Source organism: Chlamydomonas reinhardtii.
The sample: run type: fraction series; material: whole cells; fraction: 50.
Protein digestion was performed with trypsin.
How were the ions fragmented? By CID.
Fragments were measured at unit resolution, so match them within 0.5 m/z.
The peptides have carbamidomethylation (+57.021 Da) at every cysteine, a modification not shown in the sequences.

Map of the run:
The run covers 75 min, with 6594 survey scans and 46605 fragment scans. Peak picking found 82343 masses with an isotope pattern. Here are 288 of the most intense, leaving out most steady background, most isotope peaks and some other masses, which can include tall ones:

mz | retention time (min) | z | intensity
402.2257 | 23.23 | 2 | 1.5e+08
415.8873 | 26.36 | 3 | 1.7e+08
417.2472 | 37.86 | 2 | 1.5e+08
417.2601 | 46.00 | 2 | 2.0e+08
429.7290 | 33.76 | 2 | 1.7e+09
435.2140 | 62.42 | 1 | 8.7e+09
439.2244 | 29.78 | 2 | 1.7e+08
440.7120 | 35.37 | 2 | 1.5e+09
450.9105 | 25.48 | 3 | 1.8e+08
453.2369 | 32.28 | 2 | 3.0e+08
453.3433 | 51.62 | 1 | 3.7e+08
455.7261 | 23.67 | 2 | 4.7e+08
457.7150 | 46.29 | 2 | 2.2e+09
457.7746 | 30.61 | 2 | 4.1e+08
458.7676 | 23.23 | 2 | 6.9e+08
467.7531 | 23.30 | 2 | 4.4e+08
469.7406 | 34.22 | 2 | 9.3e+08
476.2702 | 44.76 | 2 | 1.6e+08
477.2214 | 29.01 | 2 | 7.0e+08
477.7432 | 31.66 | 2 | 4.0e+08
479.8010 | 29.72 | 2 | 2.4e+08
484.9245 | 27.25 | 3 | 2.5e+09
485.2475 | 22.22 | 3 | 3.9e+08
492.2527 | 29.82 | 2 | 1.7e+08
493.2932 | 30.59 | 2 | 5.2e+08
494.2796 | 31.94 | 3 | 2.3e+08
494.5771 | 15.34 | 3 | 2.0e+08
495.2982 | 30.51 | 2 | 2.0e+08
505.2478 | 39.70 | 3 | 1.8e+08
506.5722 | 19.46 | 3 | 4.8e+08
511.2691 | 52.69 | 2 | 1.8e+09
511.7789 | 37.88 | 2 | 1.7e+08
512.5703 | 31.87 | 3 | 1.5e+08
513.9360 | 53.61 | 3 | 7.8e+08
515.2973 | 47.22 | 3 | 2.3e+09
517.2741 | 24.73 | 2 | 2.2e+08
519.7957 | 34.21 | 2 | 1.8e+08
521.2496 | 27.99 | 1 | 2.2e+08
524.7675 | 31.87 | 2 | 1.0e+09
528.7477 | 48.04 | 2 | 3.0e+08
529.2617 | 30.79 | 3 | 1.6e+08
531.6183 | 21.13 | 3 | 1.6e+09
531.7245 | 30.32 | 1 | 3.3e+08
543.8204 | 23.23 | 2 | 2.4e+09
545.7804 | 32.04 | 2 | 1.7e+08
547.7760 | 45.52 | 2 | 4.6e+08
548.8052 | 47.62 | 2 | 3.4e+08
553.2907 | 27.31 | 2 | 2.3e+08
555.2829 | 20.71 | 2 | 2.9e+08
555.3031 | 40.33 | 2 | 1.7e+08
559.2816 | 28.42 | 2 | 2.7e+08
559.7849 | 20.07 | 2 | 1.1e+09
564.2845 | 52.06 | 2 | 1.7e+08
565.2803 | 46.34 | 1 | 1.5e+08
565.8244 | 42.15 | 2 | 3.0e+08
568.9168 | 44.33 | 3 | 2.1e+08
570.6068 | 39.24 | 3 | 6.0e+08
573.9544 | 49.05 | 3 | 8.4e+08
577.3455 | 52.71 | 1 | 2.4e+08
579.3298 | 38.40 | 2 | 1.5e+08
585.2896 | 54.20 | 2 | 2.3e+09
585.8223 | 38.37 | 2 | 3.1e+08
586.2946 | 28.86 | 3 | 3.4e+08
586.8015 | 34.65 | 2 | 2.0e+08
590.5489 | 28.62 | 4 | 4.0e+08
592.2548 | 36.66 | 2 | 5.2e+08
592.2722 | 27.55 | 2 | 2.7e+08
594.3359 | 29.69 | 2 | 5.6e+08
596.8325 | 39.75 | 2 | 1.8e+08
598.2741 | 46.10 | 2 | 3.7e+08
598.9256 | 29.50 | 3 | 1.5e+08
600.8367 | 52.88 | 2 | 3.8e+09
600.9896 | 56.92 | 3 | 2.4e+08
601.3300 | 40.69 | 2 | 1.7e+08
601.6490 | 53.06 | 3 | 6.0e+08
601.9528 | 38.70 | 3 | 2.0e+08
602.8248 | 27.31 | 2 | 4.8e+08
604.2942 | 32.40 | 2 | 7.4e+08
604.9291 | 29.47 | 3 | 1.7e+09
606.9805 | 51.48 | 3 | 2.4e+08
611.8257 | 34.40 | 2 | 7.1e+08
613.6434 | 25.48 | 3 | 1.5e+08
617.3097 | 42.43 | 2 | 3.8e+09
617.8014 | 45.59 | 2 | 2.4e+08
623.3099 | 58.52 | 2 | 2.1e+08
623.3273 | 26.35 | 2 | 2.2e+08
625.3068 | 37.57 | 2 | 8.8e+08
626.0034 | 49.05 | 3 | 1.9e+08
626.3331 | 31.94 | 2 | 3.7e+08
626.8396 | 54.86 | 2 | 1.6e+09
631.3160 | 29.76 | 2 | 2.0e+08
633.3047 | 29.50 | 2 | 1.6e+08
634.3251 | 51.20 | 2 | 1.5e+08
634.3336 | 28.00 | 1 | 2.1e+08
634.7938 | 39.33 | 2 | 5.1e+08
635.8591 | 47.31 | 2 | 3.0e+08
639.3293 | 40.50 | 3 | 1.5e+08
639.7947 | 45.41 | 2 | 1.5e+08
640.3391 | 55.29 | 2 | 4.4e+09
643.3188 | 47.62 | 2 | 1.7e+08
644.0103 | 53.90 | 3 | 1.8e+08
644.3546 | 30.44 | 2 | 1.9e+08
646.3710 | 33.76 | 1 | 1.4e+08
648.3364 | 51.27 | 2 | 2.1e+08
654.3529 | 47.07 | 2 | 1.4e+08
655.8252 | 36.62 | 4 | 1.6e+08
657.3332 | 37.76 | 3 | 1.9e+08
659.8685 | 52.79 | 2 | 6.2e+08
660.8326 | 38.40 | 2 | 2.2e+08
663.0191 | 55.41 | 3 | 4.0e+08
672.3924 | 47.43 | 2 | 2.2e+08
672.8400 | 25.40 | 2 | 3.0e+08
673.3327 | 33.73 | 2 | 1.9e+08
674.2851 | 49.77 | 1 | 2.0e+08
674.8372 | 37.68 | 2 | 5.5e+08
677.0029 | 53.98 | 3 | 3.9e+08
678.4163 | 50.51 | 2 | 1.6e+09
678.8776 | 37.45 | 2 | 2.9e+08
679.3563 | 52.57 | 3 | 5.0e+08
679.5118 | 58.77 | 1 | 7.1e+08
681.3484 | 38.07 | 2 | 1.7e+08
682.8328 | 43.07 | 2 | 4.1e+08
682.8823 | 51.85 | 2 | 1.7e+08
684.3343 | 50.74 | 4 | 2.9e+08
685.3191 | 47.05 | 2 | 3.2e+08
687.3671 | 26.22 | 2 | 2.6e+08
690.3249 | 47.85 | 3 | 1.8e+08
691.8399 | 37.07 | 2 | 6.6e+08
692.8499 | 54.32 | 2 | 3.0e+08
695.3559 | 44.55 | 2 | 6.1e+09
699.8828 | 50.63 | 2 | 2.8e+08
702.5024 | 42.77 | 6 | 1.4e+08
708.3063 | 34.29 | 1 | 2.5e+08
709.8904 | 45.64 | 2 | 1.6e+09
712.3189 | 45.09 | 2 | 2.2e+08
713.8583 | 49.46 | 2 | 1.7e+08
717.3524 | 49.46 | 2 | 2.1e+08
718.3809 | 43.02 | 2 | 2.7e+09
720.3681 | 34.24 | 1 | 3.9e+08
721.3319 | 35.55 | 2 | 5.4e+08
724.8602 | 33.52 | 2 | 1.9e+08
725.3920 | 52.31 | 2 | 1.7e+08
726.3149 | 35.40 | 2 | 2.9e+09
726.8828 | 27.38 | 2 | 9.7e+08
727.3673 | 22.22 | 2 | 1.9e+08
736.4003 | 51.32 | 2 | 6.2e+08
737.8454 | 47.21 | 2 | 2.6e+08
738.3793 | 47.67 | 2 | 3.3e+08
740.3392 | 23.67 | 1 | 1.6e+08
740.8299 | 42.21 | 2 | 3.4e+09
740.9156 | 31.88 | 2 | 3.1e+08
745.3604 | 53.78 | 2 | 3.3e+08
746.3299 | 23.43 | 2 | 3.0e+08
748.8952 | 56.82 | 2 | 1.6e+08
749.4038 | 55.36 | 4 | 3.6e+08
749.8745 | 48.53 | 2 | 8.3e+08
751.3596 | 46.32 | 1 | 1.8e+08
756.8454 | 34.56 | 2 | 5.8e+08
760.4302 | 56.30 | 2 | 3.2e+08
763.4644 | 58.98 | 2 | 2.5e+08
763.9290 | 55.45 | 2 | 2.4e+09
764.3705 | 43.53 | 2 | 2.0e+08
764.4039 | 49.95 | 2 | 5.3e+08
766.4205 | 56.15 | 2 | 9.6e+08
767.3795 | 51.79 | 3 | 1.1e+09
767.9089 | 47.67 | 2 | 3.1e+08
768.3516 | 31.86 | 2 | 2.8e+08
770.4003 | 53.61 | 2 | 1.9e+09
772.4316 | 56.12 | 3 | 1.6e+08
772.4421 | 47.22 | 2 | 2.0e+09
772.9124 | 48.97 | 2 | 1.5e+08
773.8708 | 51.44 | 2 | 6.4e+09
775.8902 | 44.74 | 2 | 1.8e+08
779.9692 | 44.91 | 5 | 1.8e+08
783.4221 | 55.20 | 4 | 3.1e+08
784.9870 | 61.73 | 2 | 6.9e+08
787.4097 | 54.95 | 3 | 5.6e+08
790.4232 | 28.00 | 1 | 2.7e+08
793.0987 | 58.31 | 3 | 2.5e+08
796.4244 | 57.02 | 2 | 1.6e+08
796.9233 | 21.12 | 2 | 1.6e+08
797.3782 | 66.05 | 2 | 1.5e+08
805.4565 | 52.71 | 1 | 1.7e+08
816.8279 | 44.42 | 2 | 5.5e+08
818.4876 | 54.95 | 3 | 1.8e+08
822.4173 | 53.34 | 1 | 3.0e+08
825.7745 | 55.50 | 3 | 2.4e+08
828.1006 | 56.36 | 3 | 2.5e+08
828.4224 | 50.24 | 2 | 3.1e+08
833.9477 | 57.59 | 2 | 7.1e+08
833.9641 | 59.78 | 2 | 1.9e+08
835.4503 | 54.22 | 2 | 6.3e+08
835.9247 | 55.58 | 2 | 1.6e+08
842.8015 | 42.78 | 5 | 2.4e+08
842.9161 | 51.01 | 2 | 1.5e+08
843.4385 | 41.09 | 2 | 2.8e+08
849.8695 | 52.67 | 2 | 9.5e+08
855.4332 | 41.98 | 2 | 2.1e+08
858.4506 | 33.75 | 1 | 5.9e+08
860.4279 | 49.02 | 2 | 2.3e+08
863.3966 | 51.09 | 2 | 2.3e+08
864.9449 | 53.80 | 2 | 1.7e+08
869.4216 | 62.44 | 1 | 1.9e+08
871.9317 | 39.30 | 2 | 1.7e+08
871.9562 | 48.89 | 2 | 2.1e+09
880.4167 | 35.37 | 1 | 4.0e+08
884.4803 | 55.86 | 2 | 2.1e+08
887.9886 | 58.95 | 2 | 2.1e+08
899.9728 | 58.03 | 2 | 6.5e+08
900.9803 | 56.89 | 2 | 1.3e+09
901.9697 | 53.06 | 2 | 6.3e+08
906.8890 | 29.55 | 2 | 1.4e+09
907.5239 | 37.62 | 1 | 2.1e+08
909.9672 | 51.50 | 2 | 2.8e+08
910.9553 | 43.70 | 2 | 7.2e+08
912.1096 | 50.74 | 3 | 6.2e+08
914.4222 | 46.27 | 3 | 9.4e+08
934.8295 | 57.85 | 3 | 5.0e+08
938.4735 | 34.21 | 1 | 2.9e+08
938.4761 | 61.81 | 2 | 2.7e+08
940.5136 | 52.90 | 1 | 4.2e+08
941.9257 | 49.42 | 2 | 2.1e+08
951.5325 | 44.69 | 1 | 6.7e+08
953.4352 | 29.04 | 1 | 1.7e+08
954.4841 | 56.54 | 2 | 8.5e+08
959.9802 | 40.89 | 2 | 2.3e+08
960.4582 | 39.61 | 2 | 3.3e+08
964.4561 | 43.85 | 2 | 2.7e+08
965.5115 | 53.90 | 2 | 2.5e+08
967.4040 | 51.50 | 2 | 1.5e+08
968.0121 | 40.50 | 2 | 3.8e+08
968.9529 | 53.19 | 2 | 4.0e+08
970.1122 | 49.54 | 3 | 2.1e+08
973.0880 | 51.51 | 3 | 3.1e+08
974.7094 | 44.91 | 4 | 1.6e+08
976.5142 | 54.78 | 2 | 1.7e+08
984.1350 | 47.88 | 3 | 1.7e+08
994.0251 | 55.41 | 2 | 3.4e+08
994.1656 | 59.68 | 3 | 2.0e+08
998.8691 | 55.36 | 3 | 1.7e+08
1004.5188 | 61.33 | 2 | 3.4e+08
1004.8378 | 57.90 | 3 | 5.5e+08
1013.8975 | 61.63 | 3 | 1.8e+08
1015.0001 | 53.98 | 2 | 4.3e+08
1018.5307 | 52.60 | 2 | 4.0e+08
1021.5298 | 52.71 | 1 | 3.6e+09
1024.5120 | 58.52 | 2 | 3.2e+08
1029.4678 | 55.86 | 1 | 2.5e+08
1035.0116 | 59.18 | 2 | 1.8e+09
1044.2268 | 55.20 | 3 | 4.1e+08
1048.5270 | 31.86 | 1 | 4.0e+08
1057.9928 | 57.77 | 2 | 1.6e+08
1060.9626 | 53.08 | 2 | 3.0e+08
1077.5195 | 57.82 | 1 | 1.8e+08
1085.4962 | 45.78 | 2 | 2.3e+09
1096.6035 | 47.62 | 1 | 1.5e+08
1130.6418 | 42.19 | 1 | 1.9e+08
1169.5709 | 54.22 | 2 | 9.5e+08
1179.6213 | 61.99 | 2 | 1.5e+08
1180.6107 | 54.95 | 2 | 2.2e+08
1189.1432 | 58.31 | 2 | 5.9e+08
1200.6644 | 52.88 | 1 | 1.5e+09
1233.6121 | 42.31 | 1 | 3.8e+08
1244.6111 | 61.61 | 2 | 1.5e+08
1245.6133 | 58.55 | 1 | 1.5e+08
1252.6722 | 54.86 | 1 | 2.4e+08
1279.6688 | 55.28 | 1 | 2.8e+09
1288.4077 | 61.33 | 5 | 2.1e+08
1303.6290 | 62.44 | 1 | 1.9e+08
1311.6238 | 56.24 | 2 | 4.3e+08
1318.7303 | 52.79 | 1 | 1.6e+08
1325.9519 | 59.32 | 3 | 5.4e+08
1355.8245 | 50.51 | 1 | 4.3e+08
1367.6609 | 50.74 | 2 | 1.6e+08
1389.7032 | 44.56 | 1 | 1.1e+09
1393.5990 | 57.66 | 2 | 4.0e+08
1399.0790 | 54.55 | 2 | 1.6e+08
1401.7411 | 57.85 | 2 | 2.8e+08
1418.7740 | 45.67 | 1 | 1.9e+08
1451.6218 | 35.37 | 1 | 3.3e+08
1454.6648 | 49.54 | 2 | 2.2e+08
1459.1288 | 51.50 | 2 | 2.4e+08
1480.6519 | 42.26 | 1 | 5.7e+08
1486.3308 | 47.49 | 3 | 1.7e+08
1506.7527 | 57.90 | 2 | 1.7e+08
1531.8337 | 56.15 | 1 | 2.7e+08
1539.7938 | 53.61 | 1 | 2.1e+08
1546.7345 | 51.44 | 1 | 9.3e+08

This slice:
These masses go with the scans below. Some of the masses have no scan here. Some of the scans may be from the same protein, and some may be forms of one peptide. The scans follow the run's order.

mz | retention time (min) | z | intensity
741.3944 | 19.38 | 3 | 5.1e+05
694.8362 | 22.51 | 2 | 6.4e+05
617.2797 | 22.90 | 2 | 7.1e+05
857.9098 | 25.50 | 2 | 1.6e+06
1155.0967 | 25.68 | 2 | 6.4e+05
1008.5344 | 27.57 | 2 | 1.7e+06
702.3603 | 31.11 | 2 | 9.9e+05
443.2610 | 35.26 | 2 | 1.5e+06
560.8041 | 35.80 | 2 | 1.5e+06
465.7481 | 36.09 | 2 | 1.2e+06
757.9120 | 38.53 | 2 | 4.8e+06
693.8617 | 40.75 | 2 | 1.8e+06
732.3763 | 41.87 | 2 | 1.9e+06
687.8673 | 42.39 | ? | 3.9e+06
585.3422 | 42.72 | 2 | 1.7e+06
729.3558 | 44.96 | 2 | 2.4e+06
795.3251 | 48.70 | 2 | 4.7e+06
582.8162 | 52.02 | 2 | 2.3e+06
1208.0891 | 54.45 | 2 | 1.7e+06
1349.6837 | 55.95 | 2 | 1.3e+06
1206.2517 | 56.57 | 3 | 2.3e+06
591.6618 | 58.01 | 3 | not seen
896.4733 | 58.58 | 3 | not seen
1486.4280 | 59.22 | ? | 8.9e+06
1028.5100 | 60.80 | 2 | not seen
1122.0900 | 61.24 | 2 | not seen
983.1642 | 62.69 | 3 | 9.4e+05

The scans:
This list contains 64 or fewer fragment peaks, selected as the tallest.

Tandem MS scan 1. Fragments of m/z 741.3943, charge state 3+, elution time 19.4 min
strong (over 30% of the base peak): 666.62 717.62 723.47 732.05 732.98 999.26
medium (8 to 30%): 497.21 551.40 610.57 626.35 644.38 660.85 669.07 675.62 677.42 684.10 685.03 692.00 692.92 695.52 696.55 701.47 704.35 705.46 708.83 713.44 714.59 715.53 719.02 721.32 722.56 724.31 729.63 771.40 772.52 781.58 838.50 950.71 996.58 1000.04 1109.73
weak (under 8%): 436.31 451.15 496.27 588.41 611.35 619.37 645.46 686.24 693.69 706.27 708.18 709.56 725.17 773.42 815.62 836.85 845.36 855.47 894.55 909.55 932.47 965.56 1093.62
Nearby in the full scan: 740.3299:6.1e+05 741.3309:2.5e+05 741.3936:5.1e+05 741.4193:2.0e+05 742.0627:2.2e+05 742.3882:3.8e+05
Putative IDs:
* QPPPLQQPPQQQGPSGAGKPGK | 90%
Peak identities:
644.38 → b6-NH3
666.62 → y20³⁺
669.07 → y14²⁺
701.47 → y8
717.62 → y15²⁺
771.40 → b7-H2O
772.52 → y16-H2O²⁺ or b7-NH3
781.58 → y16²⁺
838.50 → y10-NH3
845.36 → y17²⁺
855.47 → y10
950.71 → y19²⁺
999.26 → y20²⁺

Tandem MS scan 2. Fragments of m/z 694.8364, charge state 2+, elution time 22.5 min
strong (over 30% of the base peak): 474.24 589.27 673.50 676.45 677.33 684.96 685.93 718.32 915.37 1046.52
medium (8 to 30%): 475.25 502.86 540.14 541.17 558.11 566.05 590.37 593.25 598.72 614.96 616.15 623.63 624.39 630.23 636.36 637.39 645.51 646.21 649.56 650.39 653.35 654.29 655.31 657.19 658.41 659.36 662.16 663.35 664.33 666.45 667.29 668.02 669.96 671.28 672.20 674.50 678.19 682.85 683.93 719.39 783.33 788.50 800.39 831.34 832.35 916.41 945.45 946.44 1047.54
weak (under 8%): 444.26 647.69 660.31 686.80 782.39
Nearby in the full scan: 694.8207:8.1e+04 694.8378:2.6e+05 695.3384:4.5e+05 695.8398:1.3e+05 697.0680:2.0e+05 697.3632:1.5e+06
Putative IDs:
* AAAETNLEDPTTR | 99%
Peak identities:
444.26 → b5
474.24 → y4
475.25 → y4 isotope
589.27 → y5
590.37 → y5 isotope
653.35 → b7-H2O
654.29 → b7-NH3
655.31 → b7-NH3 isotope
659.36 → y12²⁺
671.28 → b7
685.93 → p-H2O²⁺
718.32 → y6
719.39 → y6 isotope
782.39 → b8-H2O
783.33 → b8-NH3
800.39 → b8
831.34 → y7
832.35 → y7 isotope
915.37 → b9
916.41 → b9 isotope
945.45 → y8
946.44 → y8 isotope
1046.52 → y9
1047.54 → y9 isotope

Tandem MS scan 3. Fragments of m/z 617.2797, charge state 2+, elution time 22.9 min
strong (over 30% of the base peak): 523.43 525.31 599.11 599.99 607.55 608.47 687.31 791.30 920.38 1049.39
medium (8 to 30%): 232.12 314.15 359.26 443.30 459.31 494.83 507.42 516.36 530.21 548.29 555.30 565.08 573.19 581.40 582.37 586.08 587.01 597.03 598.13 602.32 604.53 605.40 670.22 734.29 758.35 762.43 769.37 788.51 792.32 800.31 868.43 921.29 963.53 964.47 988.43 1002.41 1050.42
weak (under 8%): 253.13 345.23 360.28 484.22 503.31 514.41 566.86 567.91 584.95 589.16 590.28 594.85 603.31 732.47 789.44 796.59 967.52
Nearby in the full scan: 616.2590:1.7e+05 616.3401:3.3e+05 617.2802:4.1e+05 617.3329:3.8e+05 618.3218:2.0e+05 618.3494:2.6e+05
Putative IDs:
* ALEEGDCNLGR | 99%
Peak identities:
232.12 → y2
314.15 → b3
345.23 → y3
443.30 → b4
459.31 → y4
525.31 → y9²⁺
608.47 → p-H2O²⁺
734.29 → y6
791.30 → y7
792.32 → y7 isotope
920.38 → y8
921.29 → y8 isotope
1002.41 → b9
1049.39 → y9
1050.42 → y9 isotope

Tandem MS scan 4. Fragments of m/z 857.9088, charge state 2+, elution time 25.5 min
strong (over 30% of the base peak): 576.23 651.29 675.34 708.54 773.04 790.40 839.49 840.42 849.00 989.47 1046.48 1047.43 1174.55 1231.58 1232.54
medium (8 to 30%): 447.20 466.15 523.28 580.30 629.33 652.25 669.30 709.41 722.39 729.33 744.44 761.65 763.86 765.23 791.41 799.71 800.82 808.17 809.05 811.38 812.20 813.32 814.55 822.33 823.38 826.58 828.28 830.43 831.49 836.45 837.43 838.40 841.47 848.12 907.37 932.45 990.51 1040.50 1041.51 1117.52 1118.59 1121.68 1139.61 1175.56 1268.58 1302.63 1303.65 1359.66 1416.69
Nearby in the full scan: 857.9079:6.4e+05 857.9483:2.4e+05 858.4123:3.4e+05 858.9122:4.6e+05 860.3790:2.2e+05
Putative IDs:
* GLGAGGAGGAGGAADVEGGTGR | 99%
Peak identities:
447.20 → y5
466.15 → b7-H2O
523.28 → b8-H2O
576.23 → y6
580.30 → b9-H2O
651.29 → b10-H2O
652.25 → b10-H2O isotope
669.30 → b10
675.34 → y7
744.44 → y19²⁺
773.04 → y20²⁺
790.40 → y8
791.41 → y8 isotope
836.45 → b13-H2O
837.43 → b13-H2O isotope
849.00 → p-H2O²⁺
907.37 → b14-H2O
932.45 → y10
989.47 → y11
990.51 → y11 isotope
1040.50 → b15
1041.51 → b15 isotope
1046.48 → y12
1047.43 → y12 isotope
1117.52 → y13
1118.59 → y13 isotope
1139.61 → b16
1174.55 → y14
1175.56 → y14 isotope
1231.58 → y15
1232.54 → y15 isotope
1268.58 → b17
1302.63 → y16
1303.65 → y16 isotope
1359.66 → y17
1416.69 → y18

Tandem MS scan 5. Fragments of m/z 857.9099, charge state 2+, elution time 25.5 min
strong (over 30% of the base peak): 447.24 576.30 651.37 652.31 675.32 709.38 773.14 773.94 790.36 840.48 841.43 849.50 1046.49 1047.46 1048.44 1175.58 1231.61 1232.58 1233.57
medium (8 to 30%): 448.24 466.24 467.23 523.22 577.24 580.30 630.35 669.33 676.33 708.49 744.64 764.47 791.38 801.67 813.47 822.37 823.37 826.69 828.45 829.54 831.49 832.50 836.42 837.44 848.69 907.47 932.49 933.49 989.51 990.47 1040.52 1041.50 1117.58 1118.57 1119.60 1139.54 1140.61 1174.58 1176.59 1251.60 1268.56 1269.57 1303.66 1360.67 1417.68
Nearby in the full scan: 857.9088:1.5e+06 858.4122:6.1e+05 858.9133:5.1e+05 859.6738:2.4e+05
The same precursor as scan 4 and at about the same time. Shared peaks include scan 4's y10, y11, y12, y13, y14, y15, y19²⁺ and y20²⁺.
Putative IDs:
* GLGAGGAGGAGGAADVEGGTGR | 99%
Peak identities:
447.24 → y5
448.24 → y5 isotope
466.24 → b7-H2O
523.22 → b8-H2O
576.30 → y6
580.30 → b9-H2O
651.37 → b10-H2O
669.33 → b10
675.32 → y7
676.33 → y7 isotope
744.64 → y19²⁺
773.14 → y20²⁺
790.36 → y8
836.42 → b13-H2O
907.47 → b14-H2O
932.49 → y10
989.51 → y11
1040.52 → b15
1046.49 → y12
1117.58 → y13
1139.54 → b16
1174.58 → y14
1231.61 → y15
1268.56 → b17

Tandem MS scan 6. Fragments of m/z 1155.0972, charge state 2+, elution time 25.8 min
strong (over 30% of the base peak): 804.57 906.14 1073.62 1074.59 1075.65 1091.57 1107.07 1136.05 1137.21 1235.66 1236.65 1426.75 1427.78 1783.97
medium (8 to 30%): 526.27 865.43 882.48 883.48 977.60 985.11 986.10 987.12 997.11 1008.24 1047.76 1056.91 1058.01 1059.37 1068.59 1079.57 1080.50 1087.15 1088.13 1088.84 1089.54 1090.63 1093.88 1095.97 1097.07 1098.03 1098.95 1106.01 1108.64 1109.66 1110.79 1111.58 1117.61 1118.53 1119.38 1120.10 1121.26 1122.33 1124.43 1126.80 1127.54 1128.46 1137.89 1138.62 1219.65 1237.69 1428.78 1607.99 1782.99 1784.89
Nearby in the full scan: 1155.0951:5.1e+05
Putative IDs: no confident match

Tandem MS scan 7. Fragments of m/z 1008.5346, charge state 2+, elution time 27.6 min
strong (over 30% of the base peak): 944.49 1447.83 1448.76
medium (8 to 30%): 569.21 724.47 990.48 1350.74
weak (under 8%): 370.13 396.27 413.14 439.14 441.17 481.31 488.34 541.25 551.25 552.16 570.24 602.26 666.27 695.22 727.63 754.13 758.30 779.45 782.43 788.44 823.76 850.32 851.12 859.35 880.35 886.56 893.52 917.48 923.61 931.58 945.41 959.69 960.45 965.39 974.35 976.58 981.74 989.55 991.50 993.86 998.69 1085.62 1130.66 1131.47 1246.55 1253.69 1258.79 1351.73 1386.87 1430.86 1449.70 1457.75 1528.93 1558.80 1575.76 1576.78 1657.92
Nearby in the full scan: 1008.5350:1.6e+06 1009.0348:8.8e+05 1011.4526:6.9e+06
Putative IDs:
* GIQAAQPPPAAQQQAAGAGGVK | 99%
Peak identities:
441.17 → b5
552.16 → b6-NH3
569.21 → b6
570.24 → b6 isotope
724.47 → y16²⁺
788.44 → y17²⁺
886.56 → y10
923.61 → y20²⁺
1085.62 → y12
1350.74 → y15
1351.73 → y15 isotope
1447.83 → y16
1448.76 → y16 isotope
1528.93 → b16
1558.80 → y17-NH3
1575.76 → y17
1576.78 → y17 isotope

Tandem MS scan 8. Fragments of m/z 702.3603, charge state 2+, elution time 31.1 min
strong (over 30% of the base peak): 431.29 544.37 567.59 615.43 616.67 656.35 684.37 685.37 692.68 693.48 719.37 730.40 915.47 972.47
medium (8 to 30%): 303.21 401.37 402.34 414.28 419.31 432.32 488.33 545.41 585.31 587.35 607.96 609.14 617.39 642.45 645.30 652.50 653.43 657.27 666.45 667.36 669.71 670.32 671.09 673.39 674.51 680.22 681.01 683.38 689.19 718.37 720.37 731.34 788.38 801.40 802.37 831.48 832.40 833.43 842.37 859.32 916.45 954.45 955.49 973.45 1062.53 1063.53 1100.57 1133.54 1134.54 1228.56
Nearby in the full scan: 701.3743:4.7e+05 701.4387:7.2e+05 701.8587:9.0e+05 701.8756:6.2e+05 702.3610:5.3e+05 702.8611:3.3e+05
Putative IDs:
* GLVAM(ox)NADALQQR picked at isotope +1 | 99%
Peak identities:
303.21 → y2
401.37 → y7²⁺
414.28 → y3-NH3
431.29 → y3
432.32 → y3 isotope
488.33 → b5
544.37 → y4
545.41 → y4 isotope
567.59 → y10²⁺
585.31 → b6-NH3
615.43 → y5
616.67 → y11²⁺
656.35 → b7-NH3
657.27 → b7-NH3 isotope
673.39 → b7
692.68 → p-H2O²⁺
730.40 → y6
731.34 → y6 isotope
788.38 → b8
801.40 → y7
802.37 → y7 isotope
842.37 → b9-NH3
859.32 → b9
915.47 → y8
916.45 → y8 isotope
954.45 → b10-H2O
955.49 → b10-NH3
972.47 → b10
973.45 → b10 isotope
1062.53 → y9
1063.53 → y9 isotope
1100.57 → b11
1133.54 → y10
1134.54 → y10 isotope
1228.56 → b12

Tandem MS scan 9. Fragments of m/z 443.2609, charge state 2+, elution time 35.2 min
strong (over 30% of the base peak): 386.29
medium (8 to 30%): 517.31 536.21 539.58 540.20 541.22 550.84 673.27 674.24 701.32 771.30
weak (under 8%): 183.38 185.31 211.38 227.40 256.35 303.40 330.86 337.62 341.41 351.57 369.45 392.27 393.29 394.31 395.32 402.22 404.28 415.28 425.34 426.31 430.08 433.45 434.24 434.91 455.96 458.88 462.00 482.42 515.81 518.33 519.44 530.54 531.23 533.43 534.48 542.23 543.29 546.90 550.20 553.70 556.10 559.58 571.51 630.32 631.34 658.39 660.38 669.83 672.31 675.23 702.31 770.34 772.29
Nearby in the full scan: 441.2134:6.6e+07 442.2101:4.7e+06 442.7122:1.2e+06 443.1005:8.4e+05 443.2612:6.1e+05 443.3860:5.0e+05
Putative IDs:
* ALALLDNR | 90%
Peak identities:
256.35 → b3
386.29 → y3-H2O
404.28 → y3
482.42 → b5
517.31 → y4
518.33 → y4 isotope
630.32 → y5
631.34 → y5 isotope
701.32 → y6
702.31 → y6 isotope

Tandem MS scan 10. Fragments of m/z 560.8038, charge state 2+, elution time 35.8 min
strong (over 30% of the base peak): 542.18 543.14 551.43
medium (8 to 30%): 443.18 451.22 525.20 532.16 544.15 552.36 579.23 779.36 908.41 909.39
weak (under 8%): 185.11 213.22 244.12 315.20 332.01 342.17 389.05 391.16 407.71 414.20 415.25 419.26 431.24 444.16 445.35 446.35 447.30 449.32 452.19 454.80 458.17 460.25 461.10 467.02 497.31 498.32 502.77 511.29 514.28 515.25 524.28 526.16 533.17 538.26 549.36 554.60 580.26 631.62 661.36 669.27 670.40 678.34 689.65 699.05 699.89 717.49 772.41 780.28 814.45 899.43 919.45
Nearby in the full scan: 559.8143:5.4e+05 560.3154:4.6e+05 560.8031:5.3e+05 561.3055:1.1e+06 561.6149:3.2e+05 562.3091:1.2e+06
Putative IDs:
* VLETVQFER | 99%
Peak identities:
185.11 → a2
213.22 → b2
342.17 → b3
415.25 → a4
443.18 → b4
444.16 → b4 isotope
451.22 → y3
514.28 → a5
524.28 → b5-H2O
542.18 → b5
551.43 → p-H2O²⁺
579.23 → y4
580.26 → y4 isotope
670.40 → b6
678.34 → y5
779.36 → y6
780.28 → y6 isotope
908.41 → y7
909.39 → y7 isotope

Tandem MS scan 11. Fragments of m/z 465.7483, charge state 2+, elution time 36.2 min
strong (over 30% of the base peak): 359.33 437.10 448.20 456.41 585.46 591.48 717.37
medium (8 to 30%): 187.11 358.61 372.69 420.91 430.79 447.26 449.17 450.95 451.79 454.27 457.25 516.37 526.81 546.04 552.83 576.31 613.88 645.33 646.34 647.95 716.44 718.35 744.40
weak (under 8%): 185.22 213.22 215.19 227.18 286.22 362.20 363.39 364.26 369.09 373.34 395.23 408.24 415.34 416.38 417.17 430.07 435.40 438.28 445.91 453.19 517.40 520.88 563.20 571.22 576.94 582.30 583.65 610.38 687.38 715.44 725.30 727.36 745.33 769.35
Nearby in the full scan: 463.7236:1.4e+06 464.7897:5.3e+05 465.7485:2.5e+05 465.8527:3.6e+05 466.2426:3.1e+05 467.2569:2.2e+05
Putative IDs:
* DAVEELVR | 90%
Peak identities:
187.11 → b2
286.22 → b3
372.69 → y6²⁺
415.34 → b4
456.41 → p-H2O²⁺
516.37 → y4
645.33 → y5
646.34 → y5 isotope
727.36 → y6-NH3
744.40 → y6
745.33 → y6 isotope

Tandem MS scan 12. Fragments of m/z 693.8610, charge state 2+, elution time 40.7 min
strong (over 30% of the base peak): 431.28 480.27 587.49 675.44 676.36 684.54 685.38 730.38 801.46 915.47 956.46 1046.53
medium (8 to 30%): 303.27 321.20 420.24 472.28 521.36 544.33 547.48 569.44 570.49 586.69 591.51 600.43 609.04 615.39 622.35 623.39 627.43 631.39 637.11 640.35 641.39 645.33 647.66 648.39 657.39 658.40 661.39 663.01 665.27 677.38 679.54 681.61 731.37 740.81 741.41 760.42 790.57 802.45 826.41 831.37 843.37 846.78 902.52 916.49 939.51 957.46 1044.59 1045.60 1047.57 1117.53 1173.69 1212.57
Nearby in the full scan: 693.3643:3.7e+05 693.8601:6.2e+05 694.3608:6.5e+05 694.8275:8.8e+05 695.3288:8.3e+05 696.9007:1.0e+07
Putative IDs:
* GLVAMNADALQQR | 99%
Peak identities:
303.27 → y2
431.28 → y3
472.28 → b5
544.33 → y4
609.04 → y11²⁺
615.39 → y5
640.35 → b7-NH3
641.39 → b7-NH3 isotope
657.39 → b7
684.54 → p-H2O²⁺
730.38 → y6
731.37 → y6 isotope
801.46 → y7
802.45 → y7 isotope
826.41 → b9-NH3
843.37 → b9
915.47 → y8
916.49 → y8 isotope
939.51 → b10-NH3
956.46 → b10
957.46 → b10 isotope
1046.53 → y9
1047.57 → y9 isotope
1117.53 → y10
1212.57 → b12

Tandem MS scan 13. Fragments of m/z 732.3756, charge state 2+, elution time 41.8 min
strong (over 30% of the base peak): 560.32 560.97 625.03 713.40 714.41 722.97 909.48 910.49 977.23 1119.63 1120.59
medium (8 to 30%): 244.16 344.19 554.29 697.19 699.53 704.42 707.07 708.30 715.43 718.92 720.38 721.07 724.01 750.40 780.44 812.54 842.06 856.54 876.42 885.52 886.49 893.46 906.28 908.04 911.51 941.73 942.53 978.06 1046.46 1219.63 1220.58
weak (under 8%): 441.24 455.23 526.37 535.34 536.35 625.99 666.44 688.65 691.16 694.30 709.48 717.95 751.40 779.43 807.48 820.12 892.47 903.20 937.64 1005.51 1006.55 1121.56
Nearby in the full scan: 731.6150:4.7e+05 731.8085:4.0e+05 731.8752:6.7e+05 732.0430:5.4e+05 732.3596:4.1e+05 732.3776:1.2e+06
Putative IDs:
* DVEPLPVPEGADPK picked at isotope +1 | 99%
Peak identities:
244.16 → y2
344.19 → b3
441.24 → b4
455.23 → y9²⁺
526.37 → a5
554.29 → b5
560.32 → y11²⁺
625.03 → y12²⁺
713.40 → y7
722.97 → p-H2O²⁺
750.40 → b7
751.40 → b7 isotope
812.54 → y8
892.47 → y9-NH3
909.48 → y9
910.49 → y9 isotope
1119.63 → y11
1120.59 → y11 isotope
1219.63 → b12
1220.58 → b12 isotope

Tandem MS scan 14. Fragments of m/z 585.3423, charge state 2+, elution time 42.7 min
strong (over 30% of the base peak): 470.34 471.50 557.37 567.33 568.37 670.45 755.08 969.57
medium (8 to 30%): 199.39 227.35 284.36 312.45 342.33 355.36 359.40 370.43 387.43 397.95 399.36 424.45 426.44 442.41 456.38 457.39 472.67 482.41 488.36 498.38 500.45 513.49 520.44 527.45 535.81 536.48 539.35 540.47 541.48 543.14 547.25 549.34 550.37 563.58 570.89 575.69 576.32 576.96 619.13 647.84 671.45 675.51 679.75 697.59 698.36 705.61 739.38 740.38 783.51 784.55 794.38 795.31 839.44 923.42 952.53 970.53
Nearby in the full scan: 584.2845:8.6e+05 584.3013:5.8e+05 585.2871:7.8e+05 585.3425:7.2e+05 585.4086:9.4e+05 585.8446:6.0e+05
Putative IDs:
* VTGELPIEIAK | 99%
Peak identities:
500.45 → b5
576.32 → p-H2O²⁺
670.45 → y6
671.45 → y6 isotope
783.51 → y7
839.44 → b8
952.53 → b9
969.57 → y9
970.53 → y9 isotope

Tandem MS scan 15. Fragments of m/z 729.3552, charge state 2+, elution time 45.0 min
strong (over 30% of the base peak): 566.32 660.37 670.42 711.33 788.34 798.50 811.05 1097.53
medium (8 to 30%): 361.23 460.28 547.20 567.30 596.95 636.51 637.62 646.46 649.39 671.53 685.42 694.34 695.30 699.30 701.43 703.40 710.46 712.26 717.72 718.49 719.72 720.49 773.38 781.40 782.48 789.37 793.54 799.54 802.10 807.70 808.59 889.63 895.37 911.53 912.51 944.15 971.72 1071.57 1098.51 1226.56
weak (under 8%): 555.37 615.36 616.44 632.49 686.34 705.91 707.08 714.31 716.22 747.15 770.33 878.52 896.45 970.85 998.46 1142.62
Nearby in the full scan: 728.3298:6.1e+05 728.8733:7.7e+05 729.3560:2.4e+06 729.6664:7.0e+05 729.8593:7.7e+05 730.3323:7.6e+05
Putative IDs:
* DAEACLQPLVEGR | 99%
Peak identities:
361.23 → y3
460.28 → y4
547.20 → b5
555.37 → y5-H2O
636.51 → y11²⁺
660.37 → b6
670.42 → y6
671.53 → y6 isotope
770.33 → b7-H2O
781.40 → y7-NH3
788.34 → b7
789.37 → b7 isotope
798.50 → y7
799.54 → y7 isotope
911.53 → y8
912.51 → y8 isotope
998.46 → b9
1071.57 → y9
1097.53 → b10
1098.51 → b10 isotope
1142.62 → y10
1226.56 → b11

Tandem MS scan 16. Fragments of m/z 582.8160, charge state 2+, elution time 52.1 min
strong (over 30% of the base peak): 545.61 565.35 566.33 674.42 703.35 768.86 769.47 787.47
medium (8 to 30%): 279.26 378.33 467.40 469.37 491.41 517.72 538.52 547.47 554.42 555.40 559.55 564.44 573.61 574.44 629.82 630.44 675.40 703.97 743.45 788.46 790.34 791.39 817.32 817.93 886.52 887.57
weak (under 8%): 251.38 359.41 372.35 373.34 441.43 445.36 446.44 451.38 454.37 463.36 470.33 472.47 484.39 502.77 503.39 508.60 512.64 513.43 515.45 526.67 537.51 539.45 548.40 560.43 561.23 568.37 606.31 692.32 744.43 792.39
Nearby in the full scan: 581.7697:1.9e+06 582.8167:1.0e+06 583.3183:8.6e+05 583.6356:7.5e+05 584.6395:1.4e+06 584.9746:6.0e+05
Putative IDs:
* YDVLDSIALR | 99%
Peak identities:
279.26 → b2
359.41 → y3
378.33 → b3
454.37 → y4-H2O
463.36 → a4
472.47 → y4
491.41 → b4
559.55 → y5
560.43 → y5 isotope
606.31 → b5
674.42 → y6
787.47 → y7
886.52 → y8
887.57 → y8 isotope

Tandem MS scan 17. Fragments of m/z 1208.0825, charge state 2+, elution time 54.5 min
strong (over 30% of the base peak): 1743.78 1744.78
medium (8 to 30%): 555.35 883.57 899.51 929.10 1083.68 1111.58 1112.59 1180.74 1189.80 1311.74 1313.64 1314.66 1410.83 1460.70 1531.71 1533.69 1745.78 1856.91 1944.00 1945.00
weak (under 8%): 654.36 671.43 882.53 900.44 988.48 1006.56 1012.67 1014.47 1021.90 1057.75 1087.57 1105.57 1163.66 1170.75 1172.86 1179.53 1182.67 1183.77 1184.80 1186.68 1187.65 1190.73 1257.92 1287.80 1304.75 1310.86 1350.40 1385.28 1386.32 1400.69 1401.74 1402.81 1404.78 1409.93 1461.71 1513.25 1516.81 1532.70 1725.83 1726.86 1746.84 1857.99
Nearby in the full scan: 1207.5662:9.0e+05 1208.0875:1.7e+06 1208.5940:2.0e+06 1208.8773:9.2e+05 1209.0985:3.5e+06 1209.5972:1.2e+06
Putative IDs:
* STIAVSLPDAFDSPDGPNDVLER | 99%
Peak identities:
654.36 → b7-H2O
882.53 → y8-NH3
899.51 → y8
900.44 → y8 isotope
929.10 → y17²⁺
1014.47 → y9
1057.75 → y20²⁺
1111.58 → y10
1112.59 → y10 isotope
1304.75 → b13
1313.64 → y12
1314.66 → y12 isotope
1401.74 → b14
1402.81 → b14 isotope
1460.70 → y13
1461.71 → y13 isotope
1516.81 → b15
1531.71 → y14
1532.70 → y14 isotope
1725.83 → y16-H2O
1743.78 → y16
1744.78 → y16 isotope
1856.91 → y17
1857.99 → y17 isotope
1944.00 → y18
1945.00 → y18 isotope

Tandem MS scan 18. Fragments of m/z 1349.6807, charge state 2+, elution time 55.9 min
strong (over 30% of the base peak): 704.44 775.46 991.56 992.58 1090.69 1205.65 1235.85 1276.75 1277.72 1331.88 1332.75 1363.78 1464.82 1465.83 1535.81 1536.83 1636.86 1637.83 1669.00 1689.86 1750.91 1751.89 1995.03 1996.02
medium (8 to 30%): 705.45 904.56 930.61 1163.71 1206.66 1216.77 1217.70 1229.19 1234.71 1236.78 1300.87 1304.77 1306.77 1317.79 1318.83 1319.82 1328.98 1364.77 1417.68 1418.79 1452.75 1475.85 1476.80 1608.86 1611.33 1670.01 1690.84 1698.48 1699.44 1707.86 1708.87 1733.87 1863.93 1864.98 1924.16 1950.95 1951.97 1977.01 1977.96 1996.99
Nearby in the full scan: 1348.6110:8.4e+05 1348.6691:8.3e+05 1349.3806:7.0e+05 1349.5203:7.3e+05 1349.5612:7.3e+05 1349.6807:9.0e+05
Putative IDs:
* GALYELTSLNTATSADVSEAPVFSVR | 99%
Peak identities:
704.44 → y6
705.45 → y6 isotope
775.46 → y7
904.56 → y8
930.61 → b9-H2O
991.56 → y9
992.58 → y9 isotope
1090.69 → y10
1163.71 → b11
1205.65 → y11
1216.77 → b12-H2O
1217.70 → b12-NH3
1229.19 → y23²⁺
1234.71 → b12
1276.75 → y12
1277.72 → y12 isotope
1317.79 → b13-H2O
1318.83 → b13-H2O isotope
1363.78 → y13
1364.77 → y13 isotope
1464.82 → y14
1465.83 → y14 isotope
1475.85 → b15-H2O
1476.80 → b15-NH3
1535.81 → y15
1536.83 → y15 isotope
1608.86 → b16
1636.86 → y16
1637.83 → y16 isotope
1689.86 → b17-H2O
1707.86 → b17
1708.87 → b17 isotope
1733.87 → y17-NH3
1750.91 → y17
1751.89 → y17 isotope
1863.93 → y18
1864.98 → y18 isotope
1950.95 → y19
1951.97 → y19 isotope
1977.01 → b20-H2O
1977.96 → b20-NH3
1995.03 → b20
1996.02 → b20 isotope

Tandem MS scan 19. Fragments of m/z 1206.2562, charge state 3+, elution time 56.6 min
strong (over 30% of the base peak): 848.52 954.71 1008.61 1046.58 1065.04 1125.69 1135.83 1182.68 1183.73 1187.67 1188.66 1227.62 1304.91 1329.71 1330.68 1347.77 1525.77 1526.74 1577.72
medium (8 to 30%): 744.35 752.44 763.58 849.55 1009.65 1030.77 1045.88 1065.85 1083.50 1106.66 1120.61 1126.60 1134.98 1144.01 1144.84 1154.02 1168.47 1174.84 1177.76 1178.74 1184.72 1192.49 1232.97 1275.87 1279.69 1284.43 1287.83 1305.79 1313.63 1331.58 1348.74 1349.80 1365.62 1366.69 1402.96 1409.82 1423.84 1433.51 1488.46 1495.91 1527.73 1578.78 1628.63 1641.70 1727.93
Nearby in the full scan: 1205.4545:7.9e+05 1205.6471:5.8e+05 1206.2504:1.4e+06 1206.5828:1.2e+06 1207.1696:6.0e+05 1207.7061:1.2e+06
Putative IDs:
* VQAAQEGKPVPELPEDAESDPVFGPYIEFDWR picked at isotope +1 | 90%
Peak identities:
752.44 → y5
763.58 → y12²⁺
1008.61 → b10
1009.65 → b10 isotope
1125.69 → y8
1126.60 → y8 isotope
1144.01 → b22²⁺
1182.68 → y9
1183.73 → y9 isotope
1304.91 → y22²⁺
1329.71 → y10
1330.68 → y10 isotope
1347.77 → b13
1348.74 → b13 isotope
1402.96 → y24²⁺
1423.84 → b27-H2O²⁺
1488.46 → b28-H2O²⁺
1525.77 → y12
1526.74 → y12 isotope
1628.63 → b30²⁺
1727.93 → y14

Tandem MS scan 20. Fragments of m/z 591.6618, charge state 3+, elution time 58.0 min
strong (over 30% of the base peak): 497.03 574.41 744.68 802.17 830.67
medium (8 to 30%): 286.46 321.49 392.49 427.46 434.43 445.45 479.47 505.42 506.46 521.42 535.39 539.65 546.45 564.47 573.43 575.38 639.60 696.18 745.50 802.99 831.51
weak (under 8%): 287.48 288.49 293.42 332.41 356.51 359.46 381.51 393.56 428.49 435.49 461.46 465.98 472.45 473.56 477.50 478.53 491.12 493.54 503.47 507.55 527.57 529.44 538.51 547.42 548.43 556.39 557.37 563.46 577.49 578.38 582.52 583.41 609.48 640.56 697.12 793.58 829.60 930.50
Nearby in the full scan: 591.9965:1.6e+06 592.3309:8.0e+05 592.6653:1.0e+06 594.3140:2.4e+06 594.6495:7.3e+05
Putative IDs:
* LGDPLSIFTGYAHLLR | 99%
Peak identities:
465.98 → y8²⁺
497.03 → y13³⁺
521.42 → y4-NH3
539.65 → y9²⁺
583.41 → b6
639.60 → y11²⁺
696.18 → y12²⁺ or b7
744.68 → y13²⁺
802.17 → y14²⁺
829.60 → y7
830.67 → y15²⁺
930.50 → y8

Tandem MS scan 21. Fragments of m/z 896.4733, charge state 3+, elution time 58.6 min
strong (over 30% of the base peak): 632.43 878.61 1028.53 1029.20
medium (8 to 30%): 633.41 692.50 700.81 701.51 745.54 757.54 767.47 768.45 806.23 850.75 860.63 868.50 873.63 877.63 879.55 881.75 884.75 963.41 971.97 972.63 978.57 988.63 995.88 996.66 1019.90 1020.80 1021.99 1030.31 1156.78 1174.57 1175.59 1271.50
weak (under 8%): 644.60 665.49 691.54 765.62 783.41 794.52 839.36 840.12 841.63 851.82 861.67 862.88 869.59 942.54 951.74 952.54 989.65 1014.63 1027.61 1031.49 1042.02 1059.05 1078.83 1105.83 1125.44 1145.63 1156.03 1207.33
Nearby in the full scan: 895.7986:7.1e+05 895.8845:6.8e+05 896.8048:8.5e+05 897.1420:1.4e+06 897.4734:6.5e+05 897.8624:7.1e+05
Putative IDs:
* ILDIHEPAANAIAALWDQLPGTTEK | 90%
Peak identities:
632.43 → y6
633.41 → y6 isotope
665.49 → b13²⁺
745.54 → y7
757.54 → b15²⁺
850.75 → b16²⁺
873.63 → y8
971.97 → b18²⁺
988.63 → y9
989.65 → y9 isotope
1028.53 → b19²⁺
1105.83 → b21²⁺
1145.63 → b11
1174.57 → y10
1175.59 → y10 isotope
1271.50 → b24²⁺

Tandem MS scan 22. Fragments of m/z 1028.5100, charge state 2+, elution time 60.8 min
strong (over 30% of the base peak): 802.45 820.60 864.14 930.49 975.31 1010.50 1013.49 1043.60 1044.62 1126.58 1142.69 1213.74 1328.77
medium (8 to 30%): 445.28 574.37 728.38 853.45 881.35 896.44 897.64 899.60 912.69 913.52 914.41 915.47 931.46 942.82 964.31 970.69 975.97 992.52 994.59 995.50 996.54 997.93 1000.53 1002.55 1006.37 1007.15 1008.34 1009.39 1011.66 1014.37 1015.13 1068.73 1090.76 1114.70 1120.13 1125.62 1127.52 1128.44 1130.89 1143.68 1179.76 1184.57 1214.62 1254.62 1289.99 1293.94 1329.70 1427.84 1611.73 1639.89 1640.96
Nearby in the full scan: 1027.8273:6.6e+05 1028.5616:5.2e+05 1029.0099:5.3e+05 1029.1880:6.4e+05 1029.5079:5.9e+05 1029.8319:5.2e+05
Putative IDs:
* DVDSPDVDAVLQDLEAQVK | 99%
Peak identities:
445.28 → y4
574.37 → y5
728.38 → b7
802.45 → y7
820.60 → y15²⁺
864.14 → y16²⁺
896.44 → b9-H2O
914.41 → b9
915.47 → b9 isotope
930.49 → y8
931.46 → y8 isotope
995.50 → b10-H2O
996.54 → b10-H2O isotope
1013.49 → b10
1014.37 → b10 isotope
1043.60 → y9
1044.62 → y9 isotope
1125.62 → y10-NH3
1126.58 → b11
1127.52 → b11 isotope
1142.69 → y10
1143.68 → y10 isotope
1213.74 → y11
1214.62 → y11 isotope
1254.62 → b12
1328.77 → y12
1329.70 → y12 isotope
1427.84 → y13
1611.73 → b15
1639.89 → y15
1640.96 → y15 isotope

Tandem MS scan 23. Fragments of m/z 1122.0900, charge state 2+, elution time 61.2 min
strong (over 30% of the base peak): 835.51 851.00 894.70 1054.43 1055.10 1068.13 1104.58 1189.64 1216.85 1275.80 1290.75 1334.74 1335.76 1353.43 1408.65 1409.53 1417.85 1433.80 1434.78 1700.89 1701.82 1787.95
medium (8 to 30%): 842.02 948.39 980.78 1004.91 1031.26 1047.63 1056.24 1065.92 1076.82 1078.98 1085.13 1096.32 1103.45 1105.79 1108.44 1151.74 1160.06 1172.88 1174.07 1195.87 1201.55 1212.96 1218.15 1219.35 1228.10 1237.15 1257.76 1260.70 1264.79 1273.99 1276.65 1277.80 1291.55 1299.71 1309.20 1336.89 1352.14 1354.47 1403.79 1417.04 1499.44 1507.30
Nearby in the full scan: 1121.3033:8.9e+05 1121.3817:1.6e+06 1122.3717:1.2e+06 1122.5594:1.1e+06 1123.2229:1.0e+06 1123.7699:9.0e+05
Putative IDs:
* NDLLSPGIVGTEVINGFLDNR | 90%
Peak identities:
835.51 → y7
851.00 → y16²⁺
894.70 → y17²⁺
948.39 → y8
1047.63 → y9
1260.70 → y11-NH3
1277.80 → y11 or b13-H2O
1334.74 → y12
1335.76 → y12 isotope
1433.80 → y13
1434.78 → y13 isotope
1700.89 → y16
1701.82 → y16 isotope
1787.95 → y17

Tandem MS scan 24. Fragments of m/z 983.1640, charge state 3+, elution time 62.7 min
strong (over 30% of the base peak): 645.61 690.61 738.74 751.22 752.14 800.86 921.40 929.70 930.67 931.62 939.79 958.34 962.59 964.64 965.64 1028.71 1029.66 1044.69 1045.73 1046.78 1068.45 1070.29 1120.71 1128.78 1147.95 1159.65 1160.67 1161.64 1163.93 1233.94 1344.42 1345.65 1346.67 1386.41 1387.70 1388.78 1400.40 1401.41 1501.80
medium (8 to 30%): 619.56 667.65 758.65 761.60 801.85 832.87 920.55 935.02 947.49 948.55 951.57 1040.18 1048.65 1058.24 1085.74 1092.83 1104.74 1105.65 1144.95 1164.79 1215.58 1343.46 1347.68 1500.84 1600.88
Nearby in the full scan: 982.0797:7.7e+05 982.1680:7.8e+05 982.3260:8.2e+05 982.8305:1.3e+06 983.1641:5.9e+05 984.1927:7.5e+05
Putative IDs:
* VLIDLLADQYQ(deam)DIVDADDPAAADMLLK picked at isotope +2 | 60%
* VLIDLLADQ(deam)YQDIVDADDPAAADMLLK picked at isotope +2 | 30%
Peak identities, assuming the first:
619.56 → y5
667.65 → b6
690.61 → y6
738.74 → b7
761.60 → y7
800.86 → b14²⁺
929.70 → y9
930.67 → y9 isotope
951.57 → b17²⁺
1044.69 → y10
1045.73 → y10 isotope
1048.65 → b19-H2O²⁺
1104.74 → y20²⁺
1128.78 → b21²⁺
1159.65 → y11
1160.67 → y11 isotope
1345.65 → y13
1346.67 → y13 isotope
1388.78 → b12
1400.40 → b26²⁺
1501.80 → b13
1600.88 → b14

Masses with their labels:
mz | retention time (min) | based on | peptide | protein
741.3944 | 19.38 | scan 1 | QPPPLQQPPQQQGPSGAGKPGK | USP domain-containing protein (A0A2K3D2Q9)
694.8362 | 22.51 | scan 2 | AAAETNLEDPTTR | USP domain-containing protein (A0A2K3D2Q9)
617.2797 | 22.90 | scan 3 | ALEEGDCNLGR | USP domain-containing protein (A0A2K3D2Q9)
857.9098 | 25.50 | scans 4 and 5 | GLGAGGAGGAGGAADVEGGTGR | USP domain-containing protein (A0A2K3D2Q9)
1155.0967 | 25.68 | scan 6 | unlabelled | -
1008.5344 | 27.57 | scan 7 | GIQAAQPPPAAQQQAAGAGGVK | USP domain-containing protein (A0A2K3D2Q9)
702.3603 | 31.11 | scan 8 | GLVAM(ox)NADALQQR picked at isotope +1 | USP domain-containing protein (A0A2K3D2Q9)
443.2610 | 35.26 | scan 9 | ALALLDNR | USP domain-containing protein (A0A2K3D2Q9)
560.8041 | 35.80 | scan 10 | VLETVQFER | USP domain-containing protein (A0A2K3D2Q9)
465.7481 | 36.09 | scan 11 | DAVEELVR | USP domain-containing protein (A0A2K3D2Q9)
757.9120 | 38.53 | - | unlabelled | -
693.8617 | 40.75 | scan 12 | GLVAMNADALQQR | USP domain-containing protein (A0A2K3D2Q9)
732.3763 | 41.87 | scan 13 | DVEPLPVPEGADPK picked at isotope +1 | USP domain-containing protein (A0A2K3D2Q9)
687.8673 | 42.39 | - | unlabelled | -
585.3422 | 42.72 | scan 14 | VTGELPIEIAK | USP domain-containing protein (A0A2K3D2Q9)
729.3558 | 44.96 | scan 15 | DAEACLQPLVEGR | USP domain-containing protein (A0A2K3D2Q9)
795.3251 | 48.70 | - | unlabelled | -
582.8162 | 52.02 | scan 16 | YDVLDSIALR | USP domain-containing protein (A0A2K3D2Q9)
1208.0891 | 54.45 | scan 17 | STIAVSLPDAFDSPDGPNDVLER | USP domain-containing protein (A0A2K3D2Q9)
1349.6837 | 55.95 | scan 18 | GALYELTSLNTATSADVSEAPVFSVR | USP domain-containing protein (A0A2K3D2Q9)
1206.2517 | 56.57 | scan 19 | VQAAQEGKPVPELPEDAESDPVFGPYIEFDWR picked at isotope +1 | USP domain-containing protein (A0A2K3D2Q9)
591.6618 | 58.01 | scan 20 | LGDPLSIFTGYAHLLR | USP domain-containing protein (A0A2K3D2Q9)
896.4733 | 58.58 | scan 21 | ILDIHEPAANAIAALWDQLPGTTEK | USP domain-containing protein (A0A2K3D2Q9)
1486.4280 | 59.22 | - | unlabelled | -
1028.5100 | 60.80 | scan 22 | DVDSPDVDAVLQDLEAQVK | USP domain-containing protein (A0A2K3D2Q9)
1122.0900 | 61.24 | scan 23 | NDLLSPGIVGTEVINGFLDNR | USP domain-containing protein (A0A2K3D2Q9)
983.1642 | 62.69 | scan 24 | VLIDLLADQYQ(deam)DIVDADDPAAADMLLK picked at isotope +2 (uncertain) | USP domain-containing protein (A0A2K3D2Q9)

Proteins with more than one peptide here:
- Scans 1, 2, 3, 4, 5, 7, 8, 9, 10, 11, 12, 13, 14, 15, 16, 17, 18, 19, 20, 21, 22, 23 and 24: 21 peptides of USP domain-containing protein (CHLRE_12g508250v5, A0A2K3D2Q9). These scans cover residues 82-94, 112-136, 218-230, 262-270, 396-414, 542-551, 568-606, 683-693, 695-726, 751-761, 984-1032, 1067-1100, 1367-1387, 1499-1520, 1539-1560, 1719-1740 and 1791-1803 of its 2580 residues.